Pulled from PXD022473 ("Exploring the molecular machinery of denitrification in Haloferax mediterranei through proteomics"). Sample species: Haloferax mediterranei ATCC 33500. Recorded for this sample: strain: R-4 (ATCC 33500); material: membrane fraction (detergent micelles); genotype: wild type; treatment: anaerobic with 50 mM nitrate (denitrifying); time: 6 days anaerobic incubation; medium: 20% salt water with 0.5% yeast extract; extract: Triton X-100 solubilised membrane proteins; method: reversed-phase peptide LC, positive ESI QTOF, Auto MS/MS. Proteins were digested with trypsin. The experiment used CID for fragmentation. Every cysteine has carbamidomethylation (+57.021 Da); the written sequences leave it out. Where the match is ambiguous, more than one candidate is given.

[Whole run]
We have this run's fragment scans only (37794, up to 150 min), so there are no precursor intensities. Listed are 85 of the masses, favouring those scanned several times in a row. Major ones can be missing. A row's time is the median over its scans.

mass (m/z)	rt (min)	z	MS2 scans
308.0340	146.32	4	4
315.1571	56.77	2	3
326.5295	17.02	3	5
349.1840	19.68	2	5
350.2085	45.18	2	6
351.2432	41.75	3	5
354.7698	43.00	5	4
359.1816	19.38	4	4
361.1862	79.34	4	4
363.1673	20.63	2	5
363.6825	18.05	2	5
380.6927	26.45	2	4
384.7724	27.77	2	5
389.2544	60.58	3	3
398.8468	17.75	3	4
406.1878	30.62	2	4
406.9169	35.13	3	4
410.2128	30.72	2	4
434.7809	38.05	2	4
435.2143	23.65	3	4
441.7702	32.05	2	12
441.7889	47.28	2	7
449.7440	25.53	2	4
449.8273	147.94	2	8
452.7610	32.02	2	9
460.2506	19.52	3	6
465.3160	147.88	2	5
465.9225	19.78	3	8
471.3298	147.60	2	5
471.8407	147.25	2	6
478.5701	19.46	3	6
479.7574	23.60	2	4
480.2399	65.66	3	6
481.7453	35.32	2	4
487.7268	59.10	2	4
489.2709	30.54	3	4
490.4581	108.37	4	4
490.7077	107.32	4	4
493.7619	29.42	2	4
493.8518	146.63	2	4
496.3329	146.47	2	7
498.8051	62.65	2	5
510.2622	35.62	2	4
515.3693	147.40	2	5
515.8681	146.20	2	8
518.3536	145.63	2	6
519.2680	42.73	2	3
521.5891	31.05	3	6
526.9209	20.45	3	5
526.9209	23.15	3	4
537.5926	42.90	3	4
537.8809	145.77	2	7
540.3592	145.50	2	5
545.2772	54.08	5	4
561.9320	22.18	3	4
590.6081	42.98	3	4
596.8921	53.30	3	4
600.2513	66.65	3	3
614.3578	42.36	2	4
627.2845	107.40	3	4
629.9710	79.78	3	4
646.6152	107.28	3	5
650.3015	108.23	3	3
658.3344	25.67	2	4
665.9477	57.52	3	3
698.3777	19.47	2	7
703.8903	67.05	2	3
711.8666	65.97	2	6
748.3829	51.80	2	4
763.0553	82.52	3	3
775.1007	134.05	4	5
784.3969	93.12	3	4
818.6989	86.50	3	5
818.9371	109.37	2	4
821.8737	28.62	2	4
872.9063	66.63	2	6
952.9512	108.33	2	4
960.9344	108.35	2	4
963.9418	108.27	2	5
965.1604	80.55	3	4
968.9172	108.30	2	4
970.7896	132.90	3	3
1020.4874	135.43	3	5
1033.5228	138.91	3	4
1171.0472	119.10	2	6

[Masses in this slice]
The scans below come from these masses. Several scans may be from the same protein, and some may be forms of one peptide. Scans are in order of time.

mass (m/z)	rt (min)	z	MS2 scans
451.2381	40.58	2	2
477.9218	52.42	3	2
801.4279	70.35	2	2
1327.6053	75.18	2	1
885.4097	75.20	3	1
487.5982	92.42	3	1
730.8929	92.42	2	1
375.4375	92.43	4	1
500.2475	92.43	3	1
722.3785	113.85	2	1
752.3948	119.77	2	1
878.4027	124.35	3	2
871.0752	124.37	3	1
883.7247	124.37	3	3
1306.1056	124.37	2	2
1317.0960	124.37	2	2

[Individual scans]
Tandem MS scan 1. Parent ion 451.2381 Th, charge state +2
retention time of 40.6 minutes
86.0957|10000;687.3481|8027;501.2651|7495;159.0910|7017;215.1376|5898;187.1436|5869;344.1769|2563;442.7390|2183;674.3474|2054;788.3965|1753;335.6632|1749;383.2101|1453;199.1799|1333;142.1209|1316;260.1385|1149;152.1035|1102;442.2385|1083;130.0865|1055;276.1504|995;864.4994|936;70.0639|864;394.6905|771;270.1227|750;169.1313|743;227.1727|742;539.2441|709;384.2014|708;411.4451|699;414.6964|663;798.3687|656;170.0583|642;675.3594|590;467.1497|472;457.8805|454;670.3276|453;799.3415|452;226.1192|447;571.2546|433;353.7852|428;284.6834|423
Putative IDs:
  LTWPQEK (80%)
  other (20%)
Source protein: Uncharacterized protein (HFX_0697, I3R2G0), if the peptide is right
Assignments:
70.06 → immonium P
86.10 → immonium L/I
130.09 → y1-NH3
159.09 → immonium W
187.14 → a2
215.14 → b2
226.12 → int(PQ)
276.15 → y2
335.66 → y5-NH3²⁺
344.18 → y5²⁺
383.21 → b3-H2O
442.24 → prec-H2O²⁺
501.27 → y4
670.33 → y5-NH3
687.35 → y5
788.40 → y6

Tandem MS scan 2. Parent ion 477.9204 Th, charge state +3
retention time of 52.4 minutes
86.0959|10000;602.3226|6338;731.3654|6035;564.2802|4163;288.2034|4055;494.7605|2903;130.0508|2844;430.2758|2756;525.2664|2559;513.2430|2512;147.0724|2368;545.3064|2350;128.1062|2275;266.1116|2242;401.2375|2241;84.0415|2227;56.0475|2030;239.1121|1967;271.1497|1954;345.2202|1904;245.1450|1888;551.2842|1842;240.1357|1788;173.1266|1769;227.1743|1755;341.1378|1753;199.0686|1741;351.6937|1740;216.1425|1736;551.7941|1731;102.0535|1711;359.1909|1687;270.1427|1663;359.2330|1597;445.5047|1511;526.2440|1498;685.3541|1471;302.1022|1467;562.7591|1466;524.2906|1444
Putative IDs:
  SSILEK(carb)EGDAAIR (90%)
Source protein: Uncharacterized protein (HFX_0697, I3R2G0)
Assignments:
86.10 → immonium L/I
102.05 → immonium E
227.17 → int(IL)
270.14 → b3-H2O
288.20 → y2
401.24 → b4
430.28 → y4
545.31 → y5
564.28 → y10-NH3²⁺
602.32 → y6
731.37 → y7

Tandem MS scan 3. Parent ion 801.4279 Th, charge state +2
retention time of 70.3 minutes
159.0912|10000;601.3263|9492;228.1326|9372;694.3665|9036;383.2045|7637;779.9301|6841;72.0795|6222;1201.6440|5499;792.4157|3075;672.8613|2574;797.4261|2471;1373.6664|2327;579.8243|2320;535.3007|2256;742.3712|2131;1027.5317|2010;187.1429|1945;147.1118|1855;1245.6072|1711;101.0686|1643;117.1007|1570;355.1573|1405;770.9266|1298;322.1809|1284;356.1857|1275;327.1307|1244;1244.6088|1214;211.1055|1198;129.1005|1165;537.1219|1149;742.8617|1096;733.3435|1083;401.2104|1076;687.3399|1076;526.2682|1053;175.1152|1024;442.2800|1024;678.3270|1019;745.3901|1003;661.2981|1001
Putative IDs:
  LTWPQEK(carb)SSILEK (35%)
  other (65%)
Source protein: Uncharacterized protein (HFX_0697, I3R2G0), if the peptide is right
Assignments:
147.11 → y1
159.09 → immonium W
187.14 → a2
383.20 → b3-H2O
601.33 → y10²⁺
694.37 → y11²⁺
1201.64 → y10

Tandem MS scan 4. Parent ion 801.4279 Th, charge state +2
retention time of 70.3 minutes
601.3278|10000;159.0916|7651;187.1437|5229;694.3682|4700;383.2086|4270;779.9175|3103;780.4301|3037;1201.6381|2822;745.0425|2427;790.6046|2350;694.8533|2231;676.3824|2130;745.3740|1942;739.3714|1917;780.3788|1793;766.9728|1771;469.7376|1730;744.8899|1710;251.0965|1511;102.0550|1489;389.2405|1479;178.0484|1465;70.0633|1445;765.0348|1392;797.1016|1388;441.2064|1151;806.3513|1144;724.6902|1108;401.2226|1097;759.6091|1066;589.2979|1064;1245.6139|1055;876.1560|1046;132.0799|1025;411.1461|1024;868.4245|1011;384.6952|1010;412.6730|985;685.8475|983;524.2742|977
Putative IDs:
  LTWPQEK(carb)SSILEK (35%)
  other (65%)
Source protein: Uncharacterized protein (HFX_0697, I3R2G0), if the peptide is right
Assignments:
70.06 → immonium P
102.06 → immonium E
159.09 → immonium W
187.14 → a2
383.21 → b3-H2O
389.24 → y3
401.22 → b3
601.33 → y10²⁺
676.38 → y6
685.85 → y11-NH3²⁺
694.37 → y11²⁺
744.89 → y12²⁺
1201.64 → y10

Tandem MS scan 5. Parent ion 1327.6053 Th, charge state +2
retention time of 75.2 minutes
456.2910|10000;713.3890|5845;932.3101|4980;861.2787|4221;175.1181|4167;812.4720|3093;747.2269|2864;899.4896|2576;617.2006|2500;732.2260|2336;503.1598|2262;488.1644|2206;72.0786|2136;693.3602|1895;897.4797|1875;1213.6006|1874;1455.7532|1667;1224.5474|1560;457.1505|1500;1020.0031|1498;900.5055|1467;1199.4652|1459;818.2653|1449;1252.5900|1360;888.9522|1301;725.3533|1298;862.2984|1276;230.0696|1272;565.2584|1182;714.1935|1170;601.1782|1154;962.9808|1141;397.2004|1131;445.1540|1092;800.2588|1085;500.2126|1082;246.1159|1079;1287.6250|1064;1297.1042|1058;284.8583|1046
Putative IDs:
  (carb)-ADEEEDEAPAVELGEGASVEGAPLAR (40%)
  other (60%)
Source protein: Uncharacterized protein (HFX_0697, I3R2G0), if the peptide is right
Assignments:
72.08 → immonium V
175.12 → y1
445.15 → int(EDEA)
456.29 → y4
488.16 → b4
503.16 → int(DEEE)
617.20 → b5
713.39 → y7
732.23 → b6
812.47 → y8
861.28 → b7
888.95 → y19-NH3²⁺
897.48 → y19²⁺
899.49 → y9
932.31 → b8
1199.47 → b11
1213.60 → y13
1455.75 → y15

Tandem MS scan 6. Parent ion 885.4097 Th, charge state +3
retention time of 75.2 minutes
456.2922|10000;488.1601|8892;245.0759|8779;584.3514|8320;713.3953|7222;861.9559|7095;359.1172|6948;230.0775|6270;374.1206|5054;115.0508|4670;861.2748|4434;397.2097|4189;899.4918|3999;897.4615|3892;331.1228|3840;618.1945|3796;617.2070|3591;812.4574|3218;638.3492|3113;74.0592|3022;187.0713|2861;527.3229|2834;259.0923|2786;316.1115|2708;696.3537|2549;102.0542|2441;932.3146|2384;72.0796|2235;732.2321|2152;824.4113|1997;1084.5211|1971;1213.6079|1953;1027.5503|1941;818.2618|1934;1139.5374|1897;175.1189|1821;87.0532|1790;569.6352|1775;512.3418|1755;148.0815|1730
Putative IDs:
  (carb)-ADEEEDEAPAVELGEGASVEGAPLAR (90%)
Source protein: Uncharacterized protein (HFX_0697, I3R2G0)
Assignments:
72.08 → immonium V
102.05 → immonium E
115.05 → b1
175.12 → y1
187.07 → int(GE)
230.08 → b2
245.08 → int(DE)
259.09 → int(EE)
316.11 → int(DEA)
331.12 → a3
359.12 → b3
374.12 → int(DEE)
397.21 → int(PAVE)
456.29 → y4
488.16 → b4
527.32 → y5
584.35 → y6
617.21 → b5
713.40 → y7
732.23 → b6
812.46 → y8
861.27 → b7
861.96 → y18²⁺
897.46 → y19²⁺
899.49 → y9
932.31 → b8
1027.55 → y11
1139.54 → y23-H2O²⁺
1213.61 → y13

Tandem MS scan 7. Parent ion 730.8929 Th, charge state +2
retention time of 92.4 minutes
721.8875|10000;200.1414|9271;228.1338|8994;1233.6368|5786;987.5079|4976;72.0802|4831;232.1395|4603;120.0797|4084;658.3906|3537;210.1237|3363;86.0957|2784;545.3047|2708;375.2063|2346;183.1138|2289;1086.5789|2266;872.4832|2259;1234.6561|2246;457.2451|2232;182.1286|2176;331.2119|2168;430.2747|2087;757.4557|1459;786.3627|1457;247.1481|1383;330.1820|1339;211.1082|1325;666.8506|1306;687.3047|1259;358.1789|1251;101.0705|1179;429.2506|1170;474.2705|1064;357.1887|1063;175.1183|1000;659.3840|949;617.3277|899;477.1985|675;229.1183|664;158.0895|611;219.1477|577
Putative IDs:
  QVFVDDVLDVVGR (99%)
Source protein: Uncharacterized protein (HFX_0697, I3R2G0)
Assignments:
72.08 → immonium V
86.10 → immonium L/I
101.07 → a1
120.08 → immonium F
158.09 → y1-NH3
175.12 → y1
200.14 → a2
210.12 → b2-H2O
211.11 → b2-NH3
228.13 → b2
229.12 → int(LD)
232.14 → y2
331.21 → y3
357.19 → b3-H2O
358.18 → b3-NH3
375.21 → b3
430.27 → y4
457.25 → b4-NH3
474.27 → b4
477.20 → int(FVDD)
545.30 → y5
617.33 → y11²⁺
658.39 → y6
666.85 → y12²⁺
687.30 → b6-NH3
721.89 → prec-H2O²⁺
757.46 → y7
786.36 → b7-NH3
872.48 → y8
987.51 → y9
1086.58 → y10
1233.64 → y11

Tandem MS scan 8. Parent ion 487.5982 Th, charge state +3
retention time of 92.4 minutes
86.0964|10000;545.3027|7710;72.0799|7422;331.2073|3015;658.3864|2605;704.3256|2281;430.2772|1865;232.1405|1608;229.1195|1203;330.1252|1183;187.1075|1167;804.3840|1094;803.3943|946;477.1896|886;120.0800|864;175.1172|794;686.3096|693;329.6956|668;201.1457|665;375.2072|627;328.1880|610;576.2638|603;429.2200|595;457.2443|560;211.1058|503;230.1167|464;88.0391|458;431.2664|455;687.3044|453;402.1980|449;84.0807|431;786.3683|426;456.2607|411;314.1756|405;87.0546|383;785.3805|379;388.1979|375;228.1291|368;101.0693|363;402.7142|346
Same neutral mass as scan 7, in a different charge state and at about the same time. Shared peaks include that scan's b3, y1, y2, y3, y4, y5 and y6.
Putative IDs:
  QVFVDDVLDVVGR (99%)
Source protein: Uncharacterized protein (HFX_0697, I3R2G0)
Assignments:
72.08 → immonium V
86.10 → immonium L/I
88.04 → immonium D
101.07 → a1
120.08 → immonium F
175.12 → y1
211.11 → b2-NH3
229.12 → int(LD)
232.14 → y2
328.19 → int(DVL)
329.70 → y6²⁺
331.21 → y3
375.21 → b3
430.28 → y4
456.26 → b4-H2O
457.24 → b4-NH3
545.30 → y5
658.39 → y6
686.31 → b6-H2O
687.30 → b6-NH3
704.33 → b6
785.38 → b7-H2O
786.37 → b7-NH3
803.39 → b7

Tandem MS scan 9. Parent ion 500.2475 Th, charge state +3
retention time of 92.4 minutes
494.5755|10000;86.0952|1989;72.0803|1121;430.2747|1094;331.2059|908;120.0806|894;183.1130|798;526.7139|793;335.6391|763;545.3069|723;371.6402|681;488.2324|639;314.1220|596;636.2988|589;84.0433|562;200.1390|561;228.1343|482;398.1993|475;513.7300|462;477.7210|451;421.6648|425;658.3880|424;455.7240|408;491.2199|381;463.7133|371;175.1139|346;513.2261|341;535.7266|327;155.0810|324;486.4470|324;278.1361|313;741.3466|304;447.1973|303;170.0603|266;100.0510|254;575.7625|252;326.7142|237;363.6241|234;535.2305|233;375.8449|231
Relative to scan 8, this peptide measures about 37.95 Da heavier. Shared peaks include scan 8's y3, y4, y5 and y6.
Putative IDs:
  QVFVDDVLDVVGR plus a calcium ion in place of two protons (+37.947 Da), site not determined (90%)
Source protein: Uncharacterized protein (HFX_0697, I3R2G0)
Assignments:
72.08 → immonium V
84.04 → immonium Q-NH3
86.10 → immonium L/I
120.08 → immonium F
200.14 → a2
228.13 → b2
331.21 → y3
430.27 → y4
447.20 → y8-NH3²⁺
455.72 → y8²⁺
494.58 → prec-NH3³⁺
513.23 → y9²⁺
545.31 → y5
636.30 → y11²⁺
658.39 → y6

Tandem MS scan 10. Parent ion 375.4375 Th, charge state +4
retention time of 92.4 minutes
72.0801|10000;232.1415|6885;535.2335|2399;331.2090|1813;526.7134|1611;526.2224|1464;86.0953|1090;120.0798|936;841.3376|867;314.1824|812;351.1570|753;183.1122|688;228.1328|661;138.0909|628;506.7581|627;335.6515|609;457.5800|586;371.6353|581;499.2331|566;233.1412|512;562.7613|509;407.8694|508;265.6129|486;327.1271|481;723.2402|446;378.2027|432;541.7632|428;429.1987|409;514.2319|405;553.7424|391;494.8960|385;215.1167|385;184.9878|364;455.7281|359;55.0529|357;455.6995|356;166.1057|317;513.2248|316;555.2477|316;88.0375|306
The same neutral mass as scan 9, in a different charge state and at about the same time. A modification may sit on another residue here, which would move the fragments between the two sites. The peaks in common include scan 9's b2, y3 and y9²⁺.
Putative IDs:
  QVFVDDVLDVVGR plus a calcium ion in place of two protons (+37.947 Da), site not determined (90%)
Source protein: Uncharacterized protein (HFX_0697, I3R2G0)
Assignments:
72.08 → immonium V
86.10 → immonium L/I
88.04 → immonium D
120.08 → immonium F
166.11 → y3²⁺
215.12 → y2-NH3
228.13 → b2
232.14 → y2
314.18 → y3-NH3
331.21 → y3
513.22 → y9²⁺
562.76 → y10²⁺
841.34 → b7

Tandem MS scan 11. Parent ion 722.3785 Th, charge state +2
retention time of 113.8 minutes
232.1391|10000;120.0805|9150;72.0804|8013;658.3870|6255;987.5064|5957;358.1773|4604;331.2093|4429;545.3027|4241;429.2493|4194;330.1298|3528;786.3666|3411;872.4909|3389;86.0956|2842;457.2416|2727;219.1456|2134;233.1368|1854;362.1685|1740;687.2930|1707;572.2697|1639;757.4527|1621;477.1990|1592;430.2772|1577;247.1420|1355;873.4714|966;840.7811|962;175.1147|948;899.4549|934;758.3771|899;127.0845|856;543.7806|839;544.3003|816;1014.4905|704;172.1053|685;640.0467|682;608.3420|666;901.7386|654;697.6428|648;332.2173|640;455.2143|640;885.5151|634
Relative to scan 7, this peptide measures about 17.03 Da lighter. Recurring here: that scan's y2, y3, y4, y5, y6, y7, y8 and y9. Moved by the same mass: that scan's b3 to 358.18, b4 to 457.24.
Putative IDs:
  (pyro)-QVFVDDVLDVVGR (99%)
Source protein: Uncharacterized protein (HFX_0697, I3R2G0)
Assignments:
72.08 → immonium V
86.10 → immonium L/I
120.08 → immonium F
232.14 → y2
247.14 → int(VF)
330.13 → int(VDD)
331.21 → y3
358.18 → b3
362.17 → int(FVD)
429.25 → a4
430.28 → y4
457.24 → b4
477.20 → int(FVDD)
545.30 → y5
572.27 → b5
658.39 → y6
687.29 → b6
757.45 → y7
786.37 → b7
872.49 → y8
899.45 → b8
987.51 → y9
1014.49 → b9

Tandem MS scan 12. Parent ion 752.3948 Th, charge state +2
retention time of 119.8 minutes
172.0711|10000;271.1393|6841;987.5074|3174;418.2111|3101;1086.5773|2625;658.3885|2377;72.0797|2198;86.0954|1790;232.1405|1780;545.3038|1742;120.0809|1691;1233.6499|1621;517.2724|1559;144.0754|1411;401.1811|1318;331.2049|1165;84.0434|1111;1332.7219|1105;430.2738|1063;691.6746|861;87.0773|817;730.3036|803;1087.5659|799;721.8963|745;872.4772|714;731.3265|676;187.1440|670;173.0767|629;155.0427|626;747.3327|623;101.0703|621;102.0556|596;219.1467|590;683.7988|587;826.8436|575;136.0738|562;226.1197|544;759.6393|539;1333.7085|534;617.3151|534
Compared with scan 8, the neutral mass is about 43.00 Da heavier. The peaks in common include scan 8's y2, y3, y4, y5 and y6. Moved by the same mass: scan 8's b3 to 418.21, b6 to 747.33.
Putative IDs:
  (carb)-QVFVDDVLDVVGR (90%)
Source protein: Uncharacterized protein (HFX_0697, I3R2G0)
Assignments:
72.08 → immonium V
84.04 → immonium Q-NH3
86.10 → immonium L/I
101.07 → immonium Q
120.08 → immonium F
144.08 → a1
172.07 → b1
173.08 → b1 isotope
232.14 → y2
271.14 → b2
331.20 → y3
401.18 → b3-NH3
418.21 → b3
430.27 → y4
517.27 → b4
545.30 → y5
617.32 → y11²⁺
658.39 → y6
730.30 → b6-NH3
747.33 → b6
872.48 → y8
987.51 → y9
1086.58 → y10
1233.65 → y11
1332.72 → y12

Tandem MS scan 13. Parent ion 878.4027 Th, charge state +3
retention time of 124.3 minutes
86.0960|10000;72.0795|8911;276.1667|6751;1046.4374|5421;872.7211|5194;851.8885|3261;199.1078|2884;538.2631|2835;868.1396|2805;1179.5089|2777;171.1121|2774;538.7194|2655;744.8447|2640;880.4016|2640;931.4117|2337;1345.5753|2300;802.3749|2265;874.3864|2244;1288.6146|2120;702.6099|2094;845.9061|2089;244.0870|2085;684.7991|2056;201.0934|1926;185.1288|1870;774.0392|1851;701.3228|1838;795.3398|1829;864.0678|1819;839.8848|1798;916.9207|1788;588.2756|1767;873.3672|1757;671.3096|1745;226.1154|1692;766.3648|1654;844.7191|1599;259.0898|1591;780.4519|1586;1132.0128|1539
Putative IDs:
  TPDGPQTLEDVLAEVDETYFDTR plus a sodium ion in place of a proton (+21.982 Da), site not determined (40%)
  other (60%)
Source protein: Uncharacterized protein (HFX_0697, I3R2G0), if the peptide is right
Assignments:
72.08 → immonium V
86.10 → immonium L/I
171.11 → a2
185.13 → int(LA)
199.11 → b2
276.17 → y2
538.26 → y4
701.32 → y5
802.37 → y6
844.72 → y22³⁺
872.72 → prec-NH3³⁺
931.41 → y7
1046.44 → y8
1132.01 → y19²⁺
1288.61 → b12
1345.58 → y11

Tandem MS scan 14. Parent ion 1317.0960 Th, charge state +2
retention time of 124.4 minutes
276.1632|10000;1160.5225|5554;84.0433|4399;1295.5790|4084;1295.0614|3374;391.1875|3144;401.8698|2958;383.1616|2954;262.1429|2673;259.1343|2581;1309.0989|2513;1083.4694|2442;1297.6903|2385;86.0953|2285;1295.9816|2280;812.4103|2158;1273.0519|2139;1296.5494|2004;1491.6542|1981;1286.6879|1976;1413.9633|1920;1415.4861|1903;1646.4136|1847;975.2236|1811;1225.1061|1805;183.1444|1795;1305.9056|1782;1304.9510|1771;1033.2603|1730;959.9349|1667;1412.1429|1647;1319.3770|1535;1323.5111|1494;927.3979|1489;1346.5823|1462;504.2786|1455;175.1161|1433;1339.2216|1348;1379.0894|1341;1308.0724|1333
Putative IDs: none found

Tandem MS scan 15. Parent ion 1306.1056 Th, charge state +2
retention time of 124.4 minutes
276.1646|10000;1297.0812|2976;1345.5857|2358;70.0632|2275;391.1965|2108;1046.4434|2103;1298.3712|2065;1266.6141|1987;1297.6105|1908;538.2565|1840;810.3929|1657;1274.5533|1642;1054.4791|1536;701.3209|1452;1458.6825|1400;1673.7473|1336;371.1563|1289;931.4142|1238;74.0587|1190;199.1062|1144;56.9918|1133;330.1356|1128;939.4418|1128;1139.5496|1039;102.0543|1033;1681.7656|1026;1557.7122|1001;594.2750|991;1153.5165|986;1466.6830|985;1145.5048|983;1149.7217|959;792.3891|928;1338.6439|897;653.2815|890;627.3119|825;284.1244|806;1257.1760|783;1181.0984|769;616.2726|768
Putative IDs:
  TPDGPQTLEDVLAEVDETYFDTR (99%)
Source protein: Uncharacterized protein (HFX_0697, I3R2G0)
Assignments:
70.06 → immonium P
74.06 → a1
102.05 → immonium E
199.11 → b2
276.16 → y2
371.16 → b4
391.20 → y3
538.26 → y4
701.32 → y5
792.39 → b8-H2O
810.39 → b8
931.41 → y7
939.44 → b9
1046.44 → y8
1054.48 → b10
1145.50 → y9
1153.52 → b11
1266.61 → b12
1274.55 → y10
1297.08 → prec-H2O²⁺
1297.61 → prec-NH3²⁺
1345.59 → y11
1458.68 → y12
1466.68 → b14
1557.71 → y13

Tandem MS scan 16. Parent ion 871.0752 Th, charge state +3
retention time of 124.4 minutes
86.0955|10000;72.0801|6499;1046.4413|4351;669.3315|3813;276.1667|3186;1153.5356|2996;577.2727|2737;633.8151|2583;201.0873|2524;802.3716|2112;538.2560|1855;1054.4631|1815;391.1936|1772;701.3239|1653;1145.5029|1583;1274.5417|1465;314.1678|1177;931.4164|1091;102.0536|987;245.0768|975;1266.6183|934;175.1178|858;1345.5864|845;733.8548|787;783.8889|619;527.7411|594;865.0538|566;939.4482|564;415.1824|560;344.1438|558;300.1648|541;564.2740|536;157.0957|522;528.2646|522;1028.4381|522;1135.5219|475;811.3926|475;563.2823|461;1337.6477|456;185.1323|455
The same neutral mass as scan 15, at another charge and at about the same time. Shared peaks include that scan's y3, y4, y5, y7, y8, y9, y10 and y11.
Putative IDs:
  TPDGPQTLEDVLAEVDETYFDTR (99%)
Source protein: Uncharacterized protein (HFX_0697, I3R2G0)
Assignments:
72.08 → immonium V
86.10 → immonium L/I
102.05 → immonium E
175.12 → y1
201.09 → int(AE)
245.08 → int(ED)
276.17 → y2
314.17 → int(LAE)
344.14 → int(EDV)
391.19 → y3
415.18 → int(AEVD)
538.26 → y4
701.32 → y5
802.37 → y6
865.05 → prec-H2O³⁺
931.42 → y7
939.45 → b9
1028.44 → y8-H2O
1046.44 → y8
1054.46 → b10
1135.52 → b11-H2O
1145.50 → y9
1153.54 → b11
1266.62 → b12
1274.54 → y10
1337.65 → b13
1345.59 → y11

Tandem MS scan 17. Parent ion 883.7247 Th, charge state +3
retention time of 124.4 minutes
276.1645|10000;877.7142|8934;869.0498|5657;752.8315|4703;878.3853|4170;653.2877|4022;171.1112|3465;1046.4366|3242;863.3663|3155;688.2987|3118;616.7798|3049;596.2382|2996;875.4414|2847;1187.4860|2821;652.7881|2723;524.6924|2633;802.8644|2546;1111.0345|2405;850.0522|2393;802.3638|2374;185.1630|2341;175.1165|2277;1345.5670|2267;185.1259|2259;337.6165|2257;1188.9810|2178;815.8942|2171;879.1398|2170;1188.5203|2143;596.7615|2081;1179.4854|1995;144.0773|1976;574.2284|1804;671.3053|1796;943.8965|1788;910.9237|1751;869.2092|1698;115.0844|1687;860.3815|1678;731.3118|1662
Putative IDs:
  TPDGPQTLEDVLAEVDETYFDTR, carrying a calcium ion in place of two protons (+37.947 Da) at an undetermined site (40%)
  other (60%)
Source protein: Uncharacterized protein (HFX_0697, I3R2G0), if the peptide is right
Assignments:
171.11 → a2
175.12 → y1
276.16 → y2
802.36 → y6
877.71 → prec-H2O³⁺
1046.44 → y8
1345.57 → y11

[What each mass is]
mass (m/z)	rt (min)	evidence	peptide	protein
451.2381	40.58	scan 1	LTWPQEK (uncertain)	Uncharacterized protein (I3R2G0), if the peptide is right
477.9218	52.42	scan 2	SSILEK(carb)EGDAAIR	Uncharacterized protein (I3R2G0)
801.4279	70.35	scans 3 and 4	LTWPQEK(carb)SSILEK (only a guess)	Uncharacterized protein (I3R2G0), if the peptide is right
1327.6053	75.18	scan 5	(carb)-ADEEEDEAPAVELGEGASVEGAPLAR (only a guess)	Uncharacterized protein (I3R2G0), if the peptide is right
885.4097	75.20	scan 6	(carb)-ADEEEDEAPAVELGEGASVEGAPLAR	Uncharacterized protein (I3R2G0)
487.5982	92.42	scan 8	QVFVDDVLDVVGR	Uncharacterized protein (I3R2G0)
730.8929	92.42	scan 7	QVFVDDVLDVVGR	Uncharacterized protein (I3R2G0)
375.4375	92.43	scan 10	QVFVDDVLDVVGR + a calcium ion in place of two protons (+37.947 Da) (site open)	Uncharacterized protein (I3R2G0)
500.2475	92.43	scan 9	QVFVDDVLDVVGR plus a calcium ion in place of two protons (+37.947 Da), site not determined	Uncharacterized protein (I3R2G0)
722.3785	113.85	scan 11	(pyro)-QVFVDDVLDVVGR	Uncharacterized protein (I3R2G0)
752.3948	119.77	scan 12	(carb)-QVFVDDVLDVVGR	Uncharacterized protein (I3R2G0)
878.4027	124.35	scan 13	TPDGPQTLEDVLAEVDETYFDTR and a sodium ion in place of a proton (+21.982 Da), position not fixed by the fragments (only a guess)	Uncharacterized protein (I3R2G0), if the peptide is right
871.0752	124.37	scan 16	TPDGPQTLEDVLAEVDETYFDTR	Uncharacterized protein (I3R2G0)
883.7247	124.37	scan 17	TPDGPQTLEDVLAEVDETYFDTR plus a calcium ion in place of two protons (+37.947 Da), site not determined (only a guess)	Uncharacterized protein (I3R2G0), if the peptide is right
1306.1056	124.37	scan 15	TPDGPQTLEDVLAEVDETYFDTR	Uncharacterized protein (I3R2G0)
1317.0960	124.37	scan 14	unassigned	-

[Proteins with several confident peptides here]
- Scans 2, 6, 7, 8, 9, 10, 11, 12, 15 and 16: 4 peptides of Uncharacterized protein (HFX_0697, I3R2G0). These scans cover residues 2-27 and 39-87 of its 93 residues. Scans 1, 3, 4, 5, 13 and 17 may belong here too.